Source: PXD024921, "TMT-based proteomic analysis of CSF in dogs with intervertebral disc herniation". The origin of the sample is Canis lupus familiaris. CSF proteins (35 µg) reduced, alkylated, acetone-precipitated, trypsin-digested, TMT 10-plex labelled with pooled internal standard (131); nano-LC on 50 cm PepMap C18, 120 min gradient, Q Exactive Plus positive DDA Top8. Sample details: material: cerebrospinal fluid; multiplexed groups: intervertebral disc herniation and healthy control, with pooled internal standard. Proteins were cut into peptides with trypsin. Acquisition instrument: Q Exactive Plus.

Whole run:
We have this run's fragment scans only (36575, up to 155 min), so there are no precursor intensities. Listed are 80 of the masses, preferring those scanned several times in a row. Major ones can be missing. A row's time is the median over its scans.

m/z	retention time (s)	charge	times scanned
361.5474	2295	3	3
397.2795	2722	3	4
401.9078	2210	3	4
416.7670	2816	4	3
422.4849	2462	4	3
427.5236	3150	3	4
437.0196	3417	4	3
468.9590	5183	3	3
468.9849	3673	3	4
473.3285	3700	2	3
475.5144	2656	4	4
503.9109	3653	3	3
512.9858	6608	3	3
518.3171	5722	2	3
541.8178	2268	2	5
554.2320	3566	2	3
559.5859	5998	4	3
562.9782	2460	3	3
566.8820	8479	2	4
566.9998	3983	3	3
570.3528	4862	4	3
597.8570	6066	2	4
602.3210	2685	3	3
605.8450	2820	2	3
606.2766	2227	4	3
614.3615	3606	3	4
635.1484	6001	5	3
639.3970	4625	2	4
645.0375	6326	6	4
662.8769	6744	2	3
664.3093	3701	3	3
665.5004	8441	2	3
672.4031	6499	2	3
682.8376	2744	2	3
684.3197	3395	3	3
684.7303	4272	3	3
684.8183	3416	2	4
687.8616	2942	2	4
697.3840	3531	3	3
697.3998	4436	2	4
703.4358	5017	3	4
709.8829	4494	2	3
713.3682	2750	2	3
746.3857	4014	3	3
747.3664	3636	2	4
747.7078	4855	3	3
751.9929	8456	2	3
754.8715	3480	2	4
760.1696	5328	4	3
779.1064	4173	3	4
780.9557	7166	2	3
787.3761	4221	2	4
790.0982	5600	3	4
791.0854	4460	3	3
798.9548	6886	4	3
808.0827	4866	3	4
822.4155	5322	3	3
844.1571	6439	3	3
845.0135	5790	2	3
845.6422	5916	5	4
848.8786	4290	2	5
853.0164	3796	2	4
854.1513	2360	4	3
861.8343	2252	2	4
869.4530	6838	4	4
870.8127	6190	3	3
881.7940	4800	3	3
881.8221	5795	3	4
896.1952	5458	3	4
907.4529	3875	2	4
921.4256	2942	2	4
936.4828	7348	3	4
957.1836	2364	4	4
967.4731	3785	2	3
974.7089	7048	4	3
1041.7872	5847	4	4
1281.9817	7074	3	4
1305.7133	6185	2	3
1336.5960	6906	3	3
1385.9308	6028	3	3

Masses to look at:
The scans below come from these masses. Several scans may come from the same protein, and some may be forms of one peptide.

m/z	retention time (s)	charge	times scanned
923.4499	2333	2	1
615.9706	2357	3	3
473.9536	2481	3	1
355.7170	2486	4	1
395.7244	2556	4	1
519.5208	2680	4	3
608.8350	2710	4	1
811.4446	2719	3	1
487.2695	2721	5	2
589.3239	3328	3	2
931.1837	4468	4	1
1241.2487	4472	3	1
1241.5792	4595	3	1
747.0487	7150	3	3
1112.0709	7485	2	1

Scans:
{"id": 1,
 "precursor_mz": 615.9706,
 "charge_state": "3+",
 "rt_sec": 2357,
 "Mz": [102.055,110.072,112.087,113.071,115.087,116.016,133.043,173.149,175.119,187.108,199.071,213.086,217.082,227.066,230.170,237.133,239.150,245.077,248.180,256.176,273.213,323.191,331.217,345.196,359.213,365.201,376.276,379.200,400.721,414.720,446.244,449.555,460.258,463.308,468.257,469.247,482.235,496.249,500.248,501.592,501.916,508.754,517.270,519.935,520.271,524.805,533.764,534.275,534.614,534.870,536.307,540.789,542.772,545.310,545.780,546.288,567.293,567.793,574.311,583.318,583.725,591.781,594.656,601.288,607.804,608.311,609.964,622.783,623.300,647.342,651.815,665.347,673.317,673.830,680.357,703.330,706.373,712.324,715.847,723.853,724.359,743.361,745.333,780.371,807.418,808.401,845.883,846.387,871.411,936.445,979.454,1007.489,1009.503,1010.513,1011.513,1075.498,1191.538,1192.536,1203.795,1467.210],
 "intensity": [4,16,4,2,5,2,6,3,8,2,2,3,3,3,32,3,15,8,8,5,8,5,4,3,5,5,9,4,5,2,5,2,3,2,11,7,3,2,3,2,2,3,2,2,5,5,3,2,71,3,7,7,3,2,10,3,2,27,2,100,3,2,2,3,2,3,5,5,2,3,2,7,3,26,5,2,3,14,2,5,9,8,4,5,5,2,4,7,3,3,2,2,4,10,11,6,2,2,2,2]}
Best hit: EDVRPDTPRDEC[+57.0215]K[+229.1629], almost certain
From: Serotransferrin (INHCA, A0A8C0TKF4)
Peak labels:
a1	102.055
immonium R-NH3	112.087
immonium C(cam)	133.043
a2	217.082
b2-H2O	227.066
cleaved tag	230.170
b2	245.077
y1	376.276
DVRP internal	468.257
b4-H2O	482.235
b4	500.248
y10³⁺	501.592
y6-NH3²⁺	508.754
y6²⁺	517.270
b9²⁺	533.764
y11³⁺	534.614
y2	536.307
y7²⁺	567.793
prec-H2O³⁺	609.964
y3-H2O	647.342
y3	665.347
y9²⁺	673.830
b6	712.324
y10-NH3²⁺	743.361
y4	780.371

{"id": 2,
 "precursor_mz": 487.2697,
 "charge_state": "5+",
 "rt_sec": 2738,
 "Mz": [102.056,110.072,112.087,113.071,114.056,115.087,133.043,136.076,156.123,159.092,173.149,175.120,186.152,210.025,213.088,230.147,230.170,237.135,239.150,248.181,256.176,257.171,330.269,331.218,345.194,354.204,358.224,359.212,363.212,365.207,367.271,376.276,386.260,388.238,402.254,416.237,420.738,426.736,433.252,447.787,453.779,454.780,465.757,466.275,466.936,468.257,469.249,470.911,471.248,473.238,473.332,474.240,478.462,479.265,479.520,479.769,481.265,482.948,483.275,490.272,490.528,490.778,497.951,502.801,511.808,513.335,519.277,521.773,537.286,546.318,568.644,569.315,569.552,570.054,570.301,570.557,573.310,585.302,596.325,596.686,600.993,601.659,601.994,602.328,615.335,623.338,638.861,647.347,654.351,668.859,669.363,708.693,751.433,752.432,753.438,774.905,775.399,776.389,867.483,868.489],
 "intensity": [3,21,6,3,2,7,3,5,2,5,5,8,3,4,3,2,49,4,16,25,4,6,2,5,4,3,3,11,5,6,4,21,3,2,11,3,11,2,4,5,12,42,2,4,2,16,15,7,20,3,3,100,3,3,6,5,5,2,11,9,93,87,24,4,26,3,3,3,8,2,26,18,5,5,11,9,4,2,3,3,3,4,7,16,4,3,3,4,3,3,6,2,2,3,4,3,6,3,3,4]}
Best hit: [+229.1629]-EDVRPDTPRDEC[+57.0215]K[+229.1629]K[+229.1629], almost certain
From: Serotransferrin (INHCA, A0A8C0TKF4)
Peak labels:
immonium E	102.056
immonium R-NH3	112.087
immonium C(cam)	133.043
cleaved tag	230.170
a1	331.218
b1	359.212
b4²⁺	365.207
y2²⁺	367.271
y1	376.276
DVRP internal	468.257
b10³⁺	470.911
b6²⁺	471.248
b2	474.240
y8³⁺	497.951
y4-H2O²⁺	502.801
y4²⁺	511.808
b7²⁺	521.773
y10³⁺	568.644
b8²⁺	570.301
b3	573.310
y6-NH3²⁺	638.861

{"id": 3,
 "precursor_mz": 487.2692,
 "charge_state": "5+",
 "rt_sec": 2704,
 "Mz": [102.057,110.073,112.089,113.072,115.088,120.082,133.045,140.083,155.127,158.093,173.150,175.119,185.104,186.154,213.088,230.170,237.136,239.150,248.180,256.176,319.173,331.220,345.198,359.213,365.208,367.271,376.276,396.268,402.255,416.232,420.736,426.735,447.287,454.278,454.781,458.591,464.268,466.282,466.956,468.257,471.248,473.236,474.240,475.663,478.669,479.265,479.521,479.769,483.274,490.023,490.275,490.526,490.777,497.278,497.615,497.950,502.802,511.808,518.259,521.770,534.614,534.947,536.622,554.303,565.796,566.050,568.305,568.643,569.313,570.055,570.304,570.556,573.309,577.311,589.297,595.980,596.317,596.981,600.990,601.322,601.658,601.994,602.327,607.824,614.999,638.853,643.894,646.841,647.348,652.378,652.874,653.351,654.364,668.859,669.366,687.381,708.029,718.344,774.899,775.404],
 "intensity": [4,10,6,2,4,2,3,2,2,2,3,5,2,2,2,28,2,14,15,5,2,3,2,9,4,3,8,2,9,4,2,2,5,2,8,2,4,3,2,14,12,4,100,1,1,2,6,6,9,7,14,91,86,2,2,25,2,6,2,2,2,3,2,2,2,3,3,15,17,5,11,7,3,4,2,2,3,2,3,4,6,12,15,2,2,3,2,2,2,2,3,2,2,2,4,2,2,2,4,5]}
Same precursor as scan 2. Shared peaks include that scan's b6²⁺, b7²⁺, b8²⁺, y1, y2²⁺, y4²⁺, y8³⁺ and y10³⁺.
Best hit: [+229.1629]-EDVRPDTPRDEC[+57.0215]K[+229.1629]K[+229.1629], almost certain
From: Serotransferrin (INHCA, A0A8C0TKF4)
Peak labels:
immonium R-NH3	112.089
immonium C(cam)	133.045
cleaved tag	230.170
a1	331.220
b1	359.213
b4²⁺	365.208
y2²⁺	367.271
y1	376.276
y3²⁺	447.287
y7³⁺	464.268
DVRP internal	468.257
b6²⁺	471.248
b2	474.240
y8³⁺	497.950
y4-H2O²⁺	502.802
y4²⁺	511.808
b7²⁺	521.770
y10³⁺	568.643
b8²⁺	570.304
b3	573.309
y6-NH3²⁺	638.853
y7-NH3²⁺	687.381

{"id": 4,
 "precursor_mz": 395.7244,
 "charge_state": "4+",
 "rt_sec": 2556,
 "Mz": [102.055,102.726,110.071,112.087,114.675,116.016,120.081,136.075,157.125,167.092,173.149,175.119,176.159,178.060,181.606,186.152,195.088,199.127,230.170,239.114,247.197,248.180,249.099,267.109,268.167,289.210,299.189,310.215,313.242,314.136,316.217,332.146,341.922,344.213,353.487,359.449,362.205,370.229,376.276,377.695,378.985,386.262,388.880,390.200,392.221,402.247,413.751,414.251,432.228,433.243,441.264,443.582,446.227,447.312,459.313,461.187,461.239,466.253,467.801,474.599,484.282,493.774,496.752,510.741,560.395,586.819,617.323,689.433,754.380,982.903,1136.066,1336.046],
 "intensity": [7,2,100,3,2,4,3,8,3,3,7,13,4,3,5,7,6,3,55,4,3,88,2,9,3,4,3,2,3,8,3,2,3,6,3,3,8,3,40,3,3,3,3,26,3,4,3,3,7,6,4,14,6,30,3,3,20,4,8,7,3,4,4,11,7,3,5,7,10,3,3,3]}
Best hit: [+229.1629]-C[+57.0215]AVGHHEIAK[+229.1629], almost certain
From: Serotransferrin (INHCA, A0A8C0TKF4)
Peak labels:
immonium E	102.055
immonium H	110.071
GH-CO internal	167.092
GH internal	195.088
cleaved tag	230.170
HE-CO internal	239.114
HE-H2O internal	249.099
HE internal	267.109
GHH internal	332.146
a1	362.205
y1	376.276
b5²⁺	377.695
b1	390.200
y5²⁺	413.751
y5²⁺ isotope	414.251
a2	433.243
b6²⁺	446.227
y2	447.312
GHHE internal	461.187
b2	461.239
b7²⁺	510.741
y3	560.395
b4	617.323
y4	689.433
b5	754.380

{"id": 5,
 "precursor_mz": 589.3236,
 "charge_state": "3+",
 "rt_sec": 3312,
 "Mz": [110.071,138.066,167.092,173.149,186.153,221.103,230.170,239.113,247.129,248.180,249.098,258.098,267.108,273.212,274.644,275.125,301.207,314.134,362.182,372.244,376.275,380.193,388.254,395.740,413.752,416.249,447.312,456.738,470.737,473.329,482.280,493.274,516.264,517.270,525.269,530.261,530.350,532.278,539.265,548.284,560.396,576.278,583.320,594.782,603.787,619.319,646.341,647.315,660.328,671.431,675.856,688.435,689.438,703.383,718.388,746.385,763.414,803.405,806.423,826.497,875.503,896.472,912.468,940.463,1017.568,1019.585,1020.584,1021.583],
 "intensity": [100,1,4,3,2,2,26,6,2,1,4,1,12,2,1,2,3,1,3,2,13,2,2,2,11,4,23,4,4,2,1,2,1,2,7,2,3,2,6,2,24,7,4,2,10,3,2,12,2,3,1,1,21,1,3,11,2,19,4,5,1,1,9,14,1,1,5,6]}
Against scan 4, this peptide measures about 186.08 Da heavier. Recurring here: that scan's y1, y2, y3, y4 and y5²⁺. Moved by the same mass, divided by the ion's charge: that scan's b1 to 576.278 (b2 here), b2 to 647.315 (b3 here), b4 to 803.405 (b5 here), b5 to 940.463 (b6 here), b5²⁺ to 470.737 (b6²⁺ here).
Best hit: [+229.1629]-WC[+57.0215]AVGHHEIAK[+229.1629], almost certain
From: Serotransferrin (INHCA, A0A8C0TKF4)
Peak labels:
immonium H	110.071
cleaved tag	230.170
HE-CO internal	239.113
HH-CO internal	247.129
HE-H2O internal	249.098
HE internal	267.108
HH internal	275.125
HEI-H2O internal	362.182
y1	376.275
HEI internal	380.193
a1	388.254
y5²⁺	413.752
b1	416.249
y2	447.312
b6²⁺	470.737
y6²⁺	482.280
b7-H2O²⁺	530.261
b7²⁺	539.265
a2	548.284
y3	560.396
b2	576.278
prec-H2O³⁺	583.320
b8-H2O²⁺	594.782
b8²⁺	603.787
a3	619.319
b3	647.315
b9²⁺	660.328
y4-H2O	671.431
y10²⁺	675.856
y4	689.438
a4	718.388
b4	746.385
b5	803.405
y5	826.497
a6	912.468
b6	940.463
y7	1020.584

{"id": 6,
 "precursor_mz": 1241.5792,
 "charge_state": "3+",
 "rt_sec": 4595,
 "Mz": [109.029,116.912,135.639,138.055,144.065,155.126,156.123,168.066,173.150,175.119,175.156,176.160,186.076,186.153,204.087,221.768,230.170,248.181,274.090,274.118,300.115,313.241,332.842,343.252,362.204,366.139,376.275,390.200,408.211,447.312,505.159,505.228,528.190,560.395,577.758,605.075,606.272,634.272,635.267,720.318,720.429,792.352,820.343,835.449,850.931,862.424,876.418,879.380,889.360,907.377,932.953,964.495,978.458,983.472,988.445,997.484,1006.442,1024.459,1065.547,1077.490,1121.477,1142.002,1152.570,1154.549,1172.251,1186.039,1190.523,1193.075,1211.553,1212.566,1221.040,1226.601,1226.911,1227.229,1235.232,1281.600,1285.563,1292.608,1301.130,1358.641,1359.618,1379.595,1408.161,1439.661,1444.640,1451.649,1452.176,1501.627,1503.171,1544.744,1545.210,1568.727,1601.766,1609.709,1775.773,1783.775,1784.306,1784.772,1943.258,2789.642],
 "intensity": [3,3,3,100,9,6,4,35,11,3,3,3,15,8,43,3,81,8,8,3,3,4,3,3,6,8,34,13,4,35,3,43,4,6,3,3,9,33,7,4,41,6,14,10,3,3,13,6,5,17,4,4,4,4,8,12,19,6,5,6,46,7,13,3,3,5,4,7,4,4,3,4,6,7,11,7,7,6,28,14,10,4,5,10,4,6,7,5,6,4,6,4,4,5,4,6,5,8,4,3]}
Best hit: [+229.1629]-C[+57.0215]DEWSVN[+0.9840]SEGK[+229.1629]IEC[+57.0215]ESAESTEDC[+57.0215]IAK[+229.1629] selected as M+1, highly likely
From: Serotransferrin (INHCA, A0A8C0TKF4)
Peak labels:
cleaved tag	230.170
WS internal	274.118
a1	362.204
y1	376.275
b1	390.200
y2	447.312
b2	505.228
y3	560.395
a3	606.272
b3	634.272
y4	720.429
a4	792.352
b4	820.343
y5	835.449
b11²⁺	876.418
a5	879.380
b5-H2O	889.360
b5	907.377
b12²⁺	932.953
y6	964.495
a6	978.458
b6-H2O	988.445
b13²⁺	997.484
b6	1006.442
y7	1065.547
b14²⁺	1077.490
b7	1121.477
b15²⁺	1142.002
y8	1152.570
y17²⁺	1193.075
b17²⁺	1221.040
prec-H2O³⁺	1235.232
y9	1281.600
b18²⁺	1285.563
y19-NH3²⁺	1292.608
y19²⁺	1301.130
y20²⁺	1358.641
b20²⁺	1379.595
y21²⁺	1408.161
y11	1439.661
b22²⁺	1501.627
y23²⁺	1544.744
y12	1568.727

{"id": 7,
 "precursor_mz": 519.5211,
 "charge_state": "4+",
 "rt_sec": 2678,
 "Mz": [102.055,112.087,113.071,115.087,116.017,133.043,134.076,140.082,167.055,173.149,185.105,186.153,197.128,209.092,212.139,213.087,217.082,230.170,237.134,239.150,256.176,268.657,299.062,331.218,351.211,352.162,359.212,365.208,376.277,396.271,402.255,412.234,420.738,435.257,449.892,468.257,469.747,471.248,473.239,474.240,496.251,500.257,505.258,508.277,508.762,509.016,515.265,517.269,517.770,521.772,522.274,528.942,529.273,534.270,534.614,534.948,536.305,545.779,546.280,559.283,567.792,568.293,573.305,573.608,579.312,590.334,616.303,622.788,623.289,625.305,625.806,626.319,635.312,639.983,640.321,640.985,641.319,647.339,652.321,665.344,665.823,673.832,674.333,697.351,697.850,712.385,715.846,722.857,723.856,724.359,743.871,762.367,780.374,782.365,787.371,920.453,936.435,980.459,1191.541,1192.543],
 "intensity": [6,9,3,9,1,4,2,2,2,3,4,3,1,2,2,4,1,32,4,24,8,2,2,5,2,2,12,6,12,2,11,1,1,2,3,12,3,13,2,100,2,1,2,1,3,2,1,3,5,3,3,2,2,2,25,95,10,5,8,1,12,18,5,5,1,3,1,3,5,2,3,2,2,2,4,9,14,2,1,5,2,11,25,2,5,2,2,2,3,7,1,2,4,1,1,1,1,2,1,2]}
Relative to scan 1, this peptide measures about 229.17 Da heavier. The peaks in common include scan 1's y1, y2, y3, y4, y6²⁺, y7²⁺, y9²⁺ and y11³⁺. Moved by the same mass: that scan's b2 to 474.240.
Best hit: [+229.1629]-EDVRPDTPRDEC[+57.0215]K[+229.1629], almost certain
From: Serotransferrin (INHCA, A0A8C0TKF4)
Peak labels:
immonium E	102.055
immonium R-NH3	112.087
immonium C(cam)	133.043
cleaved tag	230.170
y2²⁺	268.657
a1	331.218
b1	359.212
b4²⁺	365.208
y1	376.277
DVRP internal	468.257
b6²⁺	471.248
b2	474.240
prec-NH3⁴⁺	515.265
y6²⁺	517.269
b7²⁺	521.772
b7²⁺ isotope	522.274
y11³⁺	534.614
y2	536.305
y7-NH3²⁺	559.283
y7²⁺	567.792
b3	573.305
y8-H2O²⁺	616.303
y8²⁺	625.305
y8²⁺ isotope	625.806
y3-H2O	647.339
y3	665.344
y9²⁺	673.832
b10-NH3²⁺	697.351
b4-NH3	712.385
y4-H2O	762.367
y4	780.374

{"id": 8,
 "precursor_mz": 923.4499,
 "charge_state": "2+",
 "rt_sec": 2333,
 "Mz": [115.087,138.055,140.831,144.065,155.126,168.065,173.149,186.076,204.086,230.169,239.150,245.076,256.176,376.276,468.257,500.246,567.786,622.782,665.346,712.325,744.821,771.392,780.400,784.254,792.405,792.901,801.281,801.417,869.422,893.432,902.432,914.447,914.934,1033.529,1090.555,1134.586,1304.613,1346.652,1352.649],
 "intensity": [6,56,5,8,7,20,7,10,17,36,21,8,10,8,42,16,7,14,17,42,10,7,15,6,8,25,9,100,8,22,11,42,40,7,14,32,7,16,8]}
The same neutral mass as scan 1, at another charge and at about the same time. The peaks in common include that scan's b2, b4, b6, y1, y3 and y7²⁺.
Best hit: EDVRPDTPRDEC[+57.0215]K[+229.1629], almost certain
From: Serotransferrin (INHCA, A0A8C0TKF4)
Peak labels:
cleaved tag	230.169
b2	245.076
VR internal	256.176
y1	376.276
DVRP internal	468.257
b4	500.246
y7²⁺	567.786
y3	665.346
b6	712.325
y11-H2O²⁺	792.405
y11-NH3²⁺	792.901
y11²⁺	801.417
prec-H2O²⁺	914.447
prec-NH3²⁺	914.934
y6	1033.529
y7	1134.586
y9	1346.652

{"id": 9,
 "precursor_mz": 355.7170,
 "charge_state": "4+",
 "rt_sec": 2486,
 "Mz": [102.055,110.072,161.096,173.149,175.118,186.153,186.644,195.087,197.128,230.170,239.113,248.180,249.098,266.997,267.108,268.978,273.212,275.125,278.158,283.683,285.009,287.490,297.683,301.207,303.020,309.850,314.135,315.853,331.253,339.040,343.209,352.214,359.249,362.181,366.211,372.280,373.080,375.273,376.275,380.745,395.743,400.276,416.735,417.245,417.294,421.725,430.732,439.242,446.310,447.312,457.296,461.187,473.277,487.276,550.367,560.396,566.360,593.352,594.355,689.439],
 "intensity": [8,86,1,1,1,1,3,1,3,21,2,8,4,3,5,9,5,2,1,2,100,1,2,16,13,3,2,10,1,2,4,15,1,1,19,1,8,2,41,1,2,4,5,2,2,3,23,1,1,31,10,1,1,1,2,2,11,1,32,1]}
Against scan 4, the neutral mass is about 160.03 Da lighter. Recurring here: that scan's y1, y2, y3 and y4. Moved by the same mass, divided by the ion's charge: that scan's b2 to 301.207 (b1 here), b4 to 457.296 (b3 here), b5 to 594.355 (b4 here), b5²⁺ to 297.683 (b4²⁺ here), b6²⁺ to 366.211 (b5²⁺ here).
Best hit: [+229.1629]-AVGHHEIAK[+229.1629], almost certain
From: Serotransferrin (INHCA, A0A8C0TKF4)
Peak labels:
immonium E	102.055
immonium H	110.072
GH internal	195.087
cleaved tag	230.170
HE-CO internal	239.113
HE-H2O internal	249.098
HE internal	267.108
a1	273.212
HH internal	275.125
b6³⁺	287.490
b4²⁺	297.683
b1	301.207
y1-NH3	359.249
b5²⁺	366.211
a2	372.280
y1	376.275
b2	400.276
b6-H2O²⁺	421.725
b6²⁺	430.732
y2	447.312
b3	457.296
GHHE internal	461.187
y6-H2O²⁺	473.277
b7²⁺	487.276
y3	560.396
a4	566.360
b4	594.355
y4	689.439

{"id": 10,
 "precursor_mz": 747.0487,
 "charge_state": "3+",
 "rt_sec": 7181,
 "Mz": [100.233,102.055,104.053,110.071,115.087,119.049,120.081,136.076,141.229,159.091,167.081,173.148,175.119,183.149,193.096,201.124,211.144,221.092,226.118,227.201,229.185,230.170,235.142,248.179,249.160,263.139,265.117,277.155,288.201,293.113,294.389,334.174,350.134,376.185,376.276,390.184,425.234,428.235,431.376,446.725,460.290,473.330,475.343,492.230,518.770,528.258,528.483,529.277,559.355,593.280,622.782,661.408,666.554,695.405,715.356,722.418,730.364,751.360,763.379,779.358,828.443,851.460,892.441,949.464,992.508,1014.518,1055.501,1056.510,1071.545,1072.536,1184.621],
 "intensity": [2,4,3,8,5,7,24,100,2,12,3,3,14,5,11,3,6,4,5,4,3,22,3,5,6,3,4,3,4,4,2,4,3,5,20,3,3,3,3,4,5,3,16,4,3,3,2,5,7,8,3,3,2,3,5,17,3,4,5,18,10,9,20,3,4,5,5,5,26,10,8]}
Best hit: [+229.1629]-M[+15.9949]DTWLYLGYEYVTALR, almost certain
From: Serotransferrin (INHCA, A0A8C0TKF4)
Peak labels:
immonium E	102.055
immonium M	104.053
immonium Y	136.076
immonium W	159.091
y1	175.119
GY-CO internal	193.096
VT internal	201.124
GY internal	221.092
cleaved tag	230.170
YV-CO internal	235.142
LY-CO internal	249.160
YV internal	263.139
YE-CO internal	265.117
LY internal	277.155
y2	288.201
YE internal	293.113
YLG internal	334.174
GYE internal	350.134
b2-CH4SO	428.235
y4	460.290
b2	492.230
b3-CH4SO	529.277
y5	559.355
b3	593.280
b4-CH4SO	715.356
y6	722.418
a4	751.360
b4	779.358
b5-CH4SO	828.443
y7	851.460
b5	892.441
y8	1014.518
b6	1055.501
b6 isotope	1056.510
y9	1071.545
y10	1184.621

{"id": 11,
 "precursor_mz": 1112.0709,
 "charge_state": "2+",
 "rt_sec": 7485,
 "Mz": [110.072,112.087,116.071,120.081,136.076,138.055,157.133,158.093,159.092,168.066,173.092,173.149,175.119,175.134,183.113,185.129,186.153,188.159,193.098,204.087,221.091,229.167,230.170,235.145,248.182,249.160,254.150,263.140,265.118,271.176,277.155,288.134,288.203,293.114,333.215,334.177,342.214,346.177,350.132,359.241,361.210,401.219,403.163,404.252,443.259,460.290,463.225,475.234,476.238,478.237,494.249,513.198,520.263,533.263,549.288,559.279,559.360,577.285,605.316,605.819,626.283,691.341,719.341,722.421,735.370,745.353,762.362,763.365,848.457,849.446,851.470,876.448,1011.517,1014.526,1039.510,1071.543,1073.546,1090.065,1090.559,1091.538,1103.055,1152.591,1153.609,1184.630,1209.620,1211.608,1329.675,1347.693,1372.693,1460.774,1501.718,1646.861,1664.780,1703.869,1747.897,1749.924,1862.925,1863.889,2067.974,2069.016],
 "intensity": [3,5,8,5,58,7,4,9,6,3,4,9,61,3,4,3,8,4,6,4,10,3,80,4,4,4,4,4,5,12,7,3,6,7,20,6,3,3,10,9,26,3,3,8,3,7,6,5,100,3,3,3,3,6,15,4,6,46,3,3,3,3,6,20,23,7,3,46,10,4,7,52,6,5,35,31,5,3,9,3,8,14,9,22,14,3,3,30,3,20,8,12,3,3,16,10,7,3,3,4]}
Relative to scan 10, the neutral mass is about 16.00 Da lighter. Shared peaks include that scan's y2, y4, y5, y6, y7, y8, y9 and y10. Shifted by that mass: that scan's b2 to 476.238, b3 to 577.285, b4 to 763.365, b5 to 876.448, b6 to 1039.510.
Best hit: [+229.1629]-MDTWLYLGYEYVTALR, almost certain
From: Serotransferrin (INHCA, A0A8C0TKF4)
Peak labels:
immonium R-NH3	112.087
immonium Y	136.076
AL-CO internal	157.133
y1-NH3	158.093
immonium W	159.092
TA internal	173.092
y1	175.119
AL internal	185.129
GY-CO internal	193.098
GY internal	221.091
cleaved tag	230.170
YV-CO internal	235.145
LY-CO internal	249.160
YV internal	263.140
YE-CO internal	265.118
y2-NH3	271.176
LY internal	277.155
TW internal	288.134
y2	288.203
YE internal	293.114
a1	333.215
YLG internal	334.177
y3-NH3	342.214
GYE internal	350.132
y3	359.241
b1	361.210
TWL internal	401.219
DTW internal	403.163
y4-NH3	443.259
y4	460.290
b2	476.238
GYEY internal	513.198
a3	549.288
b3-H2O	559.279
y5	559.360
b3	577.285
y6	722.421
a4	735.370
b4-H2O	745.353
b4	763.365
a5	848.457
y7	851.470
b5	876.448
a6	1011.517
y8	1014.526
b6	1039.510
y9	1071.543
prec-H2O²⁺	1103.055
b7	1152.591
y10	1184.630
b8	1209.620
y11-H2O	1329.675
y11	1347.693
b9	1372.693
y12	1460.774
b10	1501.718
y13	1646.861
b11	1664.780
y14	1747.897
y15	1862.925

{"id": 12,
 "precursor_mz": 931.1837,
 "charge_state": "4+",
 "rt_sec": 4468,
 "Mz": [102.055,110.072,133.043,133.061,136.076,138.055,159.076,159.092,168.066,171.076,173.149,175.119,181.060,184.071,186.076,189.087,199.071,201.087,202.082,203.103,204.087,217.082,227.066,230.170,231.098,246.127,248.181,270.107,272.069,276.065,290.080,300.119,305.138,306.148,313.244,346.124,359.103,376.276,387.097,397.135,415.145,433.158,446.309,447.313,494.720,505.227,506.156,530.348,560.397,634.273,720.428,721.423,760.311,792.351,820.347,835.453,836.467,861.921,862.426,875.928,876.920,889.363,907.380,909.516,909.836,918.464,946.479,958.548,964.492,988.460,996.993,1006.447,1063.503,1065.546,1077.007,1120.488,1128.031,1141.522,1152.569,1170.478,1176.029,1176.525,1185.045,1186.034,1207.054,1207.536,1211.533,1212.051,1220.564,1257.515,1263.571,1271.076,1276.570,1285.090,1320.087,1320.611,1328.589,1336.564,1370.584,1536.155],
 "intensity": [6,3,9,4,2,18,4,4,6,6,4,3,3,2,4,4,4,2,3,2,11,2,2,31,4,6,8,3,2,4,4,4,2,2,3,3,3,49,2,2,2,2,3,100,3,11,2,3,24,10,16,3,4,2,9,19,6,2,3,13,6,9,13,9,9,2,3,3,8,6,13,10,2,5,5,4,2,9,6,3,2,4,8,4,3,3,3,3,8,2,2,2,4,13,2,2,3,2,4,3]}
Best hit: [+229.1629]-C[+57.0215]DEWSVNSEGK[+229.1629]IEC[+57.0215]ESAESTEDC[+57.0215]IAK[+229.1629] selected as M+1, almost certain
From: Serotransferrin (INHCA, A0A8C0TKF4)
Peak labels:
immonium E	102.055
immonium C(cam)	133.043
SA internal	159.076
immonium W	159.092
ST-H2O internal	171.076
NS-H2O internal	184.071
ST internal	189.087
SE-H2O internal	199.071
AE internal	201.087
NS internal	202.082
TE-CO internal	203.103
SE internal	217.082
cleaved tag	230.170
TE internal	231.098
EC[+57.0215]-H2O internal	272.069
DC[+57.0215] internal	276.065
EC[+57.0215] internal	290.080
TED internal	346.124
y1	376.276
STED internal	433.158
y2	447.313
b2	505.227
EC[+57.0215]ES internal	506.156
y3	560.397
b3	634.273
y4	720.428
a4	792.351
b4	820.347
y5	835.453
b11²⁺	875.928
b5-H2O	889.363
b5	907.380
y6-H2O	946.479
y6	964.492
b13²⁺	996.993
b6	1006.447
y7	1065.546
b14²⁺	1077.007
b7	1120.488
b15²⁺	1141.522
y8	1152.569
b16-H2O²⁺	1176.029
b16-NH3²⁺	1176.525
b16²⁺	1185.045
b8	1207.536
b17-NH3²⁺	1212.051
b17²⁺	1220.564
b18-NH3²⁺	1276.570
b18²⁺	1285.090
b19-NH3²⁺	1320.087
b19²⁺	1328.589
b9	1336.564

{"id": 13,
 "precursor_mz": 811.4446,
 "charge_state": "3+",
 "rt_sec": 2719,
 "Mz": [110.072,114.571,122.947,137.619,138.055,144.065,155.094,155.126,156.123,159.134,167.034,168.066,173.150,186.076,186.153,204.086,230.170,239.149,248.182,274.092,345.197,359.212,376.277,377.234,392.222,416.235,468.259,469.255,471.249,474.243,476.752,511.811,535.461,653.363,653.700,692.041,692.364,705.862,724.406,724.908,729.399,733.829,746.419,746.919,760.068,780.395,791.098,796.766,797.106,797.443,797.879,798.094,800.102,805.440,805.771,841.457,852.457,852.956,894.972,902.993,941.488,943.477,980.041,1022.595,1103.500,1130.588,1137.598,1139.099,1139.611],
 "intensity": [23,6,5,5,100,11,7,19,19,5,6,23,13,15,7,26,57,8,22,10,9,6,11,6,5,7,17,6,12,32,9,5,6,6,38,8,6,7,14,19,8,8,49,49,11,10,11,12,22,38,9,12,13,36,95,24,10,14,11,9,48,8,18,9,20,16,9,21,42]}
The same neutral mass as scan 2, at another charge and at about the same time. Shared peaks include that scan's b1, b2, b6²⁺, y1 and y4²⁺.
Best hit: [+229.1629]-EDVRPDTPRDEC[+57.0215]K[+229.1629]K[+229.1629], almost certain
From: Serotransferrin (INHCA, A0A8C0TKF4)
Peak labels:
cleaved tag	230.170
b1	359.212
y1	376.277
DVRP internal	468.259
b6²⁺	471.249
b2	474.243
y4²⁺	511.811
y12³⁺	653.700
y13³⁺	692.041
b10²⁺	705.862
b4	729.399
y8²⁺	746.419
y8²⁺ isotope	746.919
prec-H2O³⁺	805.440
prec-NH3³⁺	805.771
y10²⁺	852.457
y10²⁺ isotope	852.956
b6	941.488
y12²⁺	980.041
y4	1022.595
b8	1139.611

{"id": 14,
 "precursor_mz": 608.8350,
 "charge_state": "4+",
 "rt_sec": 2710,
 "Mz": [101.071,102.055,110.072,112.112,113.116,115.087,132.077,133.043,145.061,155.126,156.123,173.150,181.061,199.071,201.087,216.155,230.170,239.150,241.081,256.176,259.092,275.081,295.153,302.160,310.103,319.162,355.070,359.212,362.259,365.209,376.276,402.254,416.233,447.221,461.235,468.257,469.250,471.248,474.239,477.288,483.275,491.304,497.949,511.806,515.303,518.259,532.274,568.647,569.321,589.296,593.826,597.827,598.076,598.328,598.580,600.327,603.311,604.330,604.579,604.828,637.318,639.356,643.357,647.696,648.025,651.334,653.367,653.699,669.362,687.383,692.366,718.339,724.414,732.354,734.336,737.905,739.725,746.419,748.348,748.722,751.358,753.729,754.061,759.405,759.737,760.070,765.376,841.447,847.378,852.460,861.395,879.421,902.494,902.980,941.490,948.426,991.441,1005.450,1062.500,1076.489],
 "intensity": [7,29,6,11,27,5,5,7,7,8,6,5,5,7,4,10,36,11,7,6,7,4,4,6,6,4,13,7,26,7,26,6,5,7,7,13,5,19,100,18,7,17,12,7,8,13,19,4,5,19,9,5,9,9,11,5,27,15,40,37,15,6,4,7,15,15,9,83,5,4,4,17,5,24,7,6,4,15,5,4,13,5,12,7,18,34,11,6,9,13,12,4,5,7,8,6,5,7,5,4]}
Same neutral mass as scan 13, in a different charge state and at about the same time. Shared peaks include scan 13's b2, b6, b6²⁺, y1, y4²⁺, y8²⁺, y10²⁺ and y12³⁺.
Best hit: [+229.1629]-EDVRPDTPRDEC[+57.0215]K[+229.1629]K[+229.1629], almost certain
From: Serotransferrin (INHCA, A0A8C0TKF4)
Peak labels:
immonium E	102.055
immonium C(cam)	133.043
cleaved tag	230.170
b1	359.212
b4²⁺	365.209
y1	376.276
DVRP internal	468.257
b6²⁺	471.248
b2	474.239
y8³⁺	497.949
y4²⁺	511.806
y10³⁺	568.647
y5²⁺	569.321
prec-H2O⁴⁺	604.330
prec-NH3⁴⁺	604.579
prec-NH3⁴⁺ isotope	604.828
y12³⁺	653.699
y7-NH3²⁺	687.383
y8-NH3²⁺	737.905
y8²⁺	746.419
y10²⁺	852.460
b6	941.490

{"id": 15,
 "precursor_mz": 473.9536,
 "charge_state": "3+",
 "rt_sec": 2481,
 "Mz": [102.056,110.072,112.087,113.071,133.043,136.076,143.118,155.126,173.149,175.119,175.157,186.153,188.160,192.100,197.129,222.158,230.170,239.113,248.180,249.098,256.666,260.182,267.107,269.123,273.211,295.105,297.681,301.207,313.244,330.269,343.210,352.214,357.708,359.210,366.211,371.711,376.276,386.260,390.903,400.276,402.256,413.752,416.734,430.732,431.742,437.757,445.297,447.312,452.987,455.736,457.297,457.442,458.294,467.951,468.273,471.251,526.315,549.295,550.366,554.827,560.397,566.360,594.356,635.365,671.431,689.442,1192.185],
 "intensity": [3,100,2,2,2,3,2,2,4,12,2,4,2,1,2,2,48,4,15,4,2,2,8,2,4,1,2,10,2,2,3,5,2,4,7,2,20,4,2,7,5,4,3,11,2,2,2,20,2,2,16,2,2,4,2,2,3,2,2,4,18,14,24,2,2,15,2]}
Same neutral mass as scan 9, at another charge and at about the same time. The peaks in common include scan 9's b4, b4²⁺, b5²⁺, b6²⁺, y1, y2, y3 and y4.
Best hit: [+229.1629]-AVGHHEIAK[+229.1629], almost certain
From: Serotransferrin (INHCA, A0A8C0TKF4)
Peak labels:
immonium E	102.056
immonium H	110.072
cleaved tag	230.170
HE-CO internal	239.113
HE-H2O internal	249.098
HE internal	267.107
a1	273.211
b4²⁺	297.681
b1	301.207
b5²⁺	366.211
y1	376.276
b2	400.276
y5²⁺	413.752
b6²⁺	430.732
y2	447.312
b3	457.297
prec-H2O³⁺	467.951
y3	560.397
a4	566.360
b4	594.356
y4-H2O	671.431
y4	689.442

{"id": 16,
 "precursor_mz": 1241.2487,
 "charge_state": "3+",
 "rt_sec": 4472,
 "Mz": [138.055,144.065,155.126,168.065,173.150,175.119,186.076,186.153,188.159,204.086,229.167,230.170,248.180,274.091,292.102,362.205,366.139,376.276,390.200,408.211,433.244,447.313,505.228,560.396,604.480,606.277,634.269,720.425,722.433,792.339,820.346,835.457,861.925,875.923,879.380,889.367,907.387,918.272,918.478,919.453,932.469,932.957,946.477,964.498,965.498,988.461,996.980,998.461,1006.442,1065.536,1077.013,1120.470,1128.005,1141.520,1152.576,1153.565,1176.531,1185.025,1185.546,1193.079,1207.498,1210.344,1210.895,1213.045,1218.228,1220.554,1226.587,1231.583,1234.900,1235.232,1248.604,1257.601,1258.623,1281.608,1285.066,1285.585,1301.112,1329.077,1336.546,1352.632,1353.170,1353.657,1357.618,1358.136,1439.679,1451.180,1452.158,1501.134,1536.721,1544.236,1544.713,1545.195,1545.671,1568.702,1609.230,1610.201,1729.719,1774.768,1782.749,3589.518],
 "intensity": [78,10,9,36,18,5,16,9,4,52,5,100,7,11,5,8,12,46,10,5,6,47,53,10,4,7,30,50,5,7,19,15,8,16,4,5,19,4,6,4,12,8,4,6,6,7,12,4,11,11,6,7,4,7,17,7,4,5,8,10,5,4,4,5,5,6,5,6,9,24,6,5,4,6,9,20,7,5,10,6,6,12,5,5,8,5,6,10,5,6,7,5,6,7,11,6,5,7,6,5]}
Best hit: [+229.1629]-C[+57.0215]DEWSVNSEGK[+229.1629]IEC[+57.0215]ESAESTEDC[+57.0215]IAK[+229.1629] selected as M+1, almost certain
From: Serotransferrin (INHCA, A0A8C0TKF4)
Peak labels:
cleaved tag	230.170
a1	362.205
y1	376.276
b1	390.200
y2	447.313
b2	505.228
y3	560.396
a3	606.277
b3	634.269
y4	720.425
b4	820.346
y5	835.457
b11²⁺	875.923
a5	879.380
b5-H2O	889.367
b5	907.387
b12²⁺	932.469
y6-H2O	946.477
y6	964.498
y6 isotope	965.498
b13-NH3²⁺	988.461
b13²⁺	996.980
b6	1006.442
y7	1065.536
b14²⁺	1077.013
b7	1120.470
b15²⁺	1141.520
y8	1152.576
b16-NH3²⁺	1176.531
b16²⁺	1185.025
y17²⁺	1193.079
b8	1207.498
b17²⁺	1220.554
prec-H2O³⁺	1234.900
prec-NH3³⁺	1235.232
y18-H2O²⁺	1248.604
y18²⁺	1257.601
y9	1281.608
b18²⁺	1285.066
y19²⁺	1301.112
b9	1336.546
y10	1352.632
y20²⁺	1358.136
y11	1439.679
y22²⁺	1451.180
b22²⁺	1501.134
y23²⁺	1544.236
y12	1568.702

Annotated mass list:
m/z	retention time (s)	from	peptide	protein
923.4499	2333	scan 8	EDVRPDTPRDEC[+57.0215]K[+229.1629]	INHCA
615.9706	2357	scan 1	EDVRPDTPRDEC[+57.0215]K[+229.1629]	INHCA
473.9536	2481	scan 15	[+229.1629]-AVGHHEIAK[+229.1629]	INHCA
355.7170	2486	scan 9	[+229.1629]-AVGHHEIAK[+229.1629]	INHCA
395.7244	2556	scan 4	[+229.1629]-C[+57.0215]AVGHHEIAK[+229.1629]	INHCA
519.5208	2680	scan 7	[+229.1629]-EDVRPDTPRDEC[+57.0215]K[+229.1629]	INHCA
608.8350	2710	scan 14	[+229.1629]-EDVRPDTPRDEC[+57.0215]K[+229.1629]K[+229.1629]	INHCA
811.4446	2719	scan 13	[+229.1629]-EDVRPDTPRDEC[+57.0215]K[+229.1629]K[+229.1629]	INHCA
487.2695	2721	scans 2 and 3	[+229.1629]-EDVRPDTPRDEC[+57.0215]K[+229.1629]K[+229.1629]	INHCA
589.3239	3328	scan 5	[+229.1629]-WC[+57.0215]AVGHHEIAK[+229.1629]	INHCA
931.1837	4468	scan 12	[+229.1629]-C[+57.0215]DEWSVNSEGK[+229.1629]IEC[+57.0215]ESAESTEDC[+57.0215]IAK[+229.1629] selected as M+1	INHCA
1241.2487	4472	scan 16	[+229.1629]-C[+57.0215]DEWSVNSEGK[+229.1629]IEC[+57.0215]ESAESTEDC[+57.0215]IAK[+229.1629] selected as M+1	INHCA
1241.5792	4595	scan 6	[+229.1629]-C[+57.0215]DEWSVN[+0.9840]SEGK[+229.1629]IEC[+57.0215]ESAESTEDC[+57.0215]IAK[+229.1629] selected as M+1	INHCA
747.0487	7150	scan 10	[+229.1629]-M[+15.9949]DTWLYLGYEYVTALR	INHCA
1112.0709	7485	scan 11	[+229.1629]-MDTWLYLGYEYVTALR	INHCA

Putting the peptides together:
- Scans 1, 2, 3, 4, 5, 6, 7, 8, 9, 10, 11, 12, 13, 14, 15 and 16: 7 peptides of Serotransferrin (INHCA, A0A8C0TKF4). These scans cover residues 382-397, 401-414 and 417-453 of its 756 residues.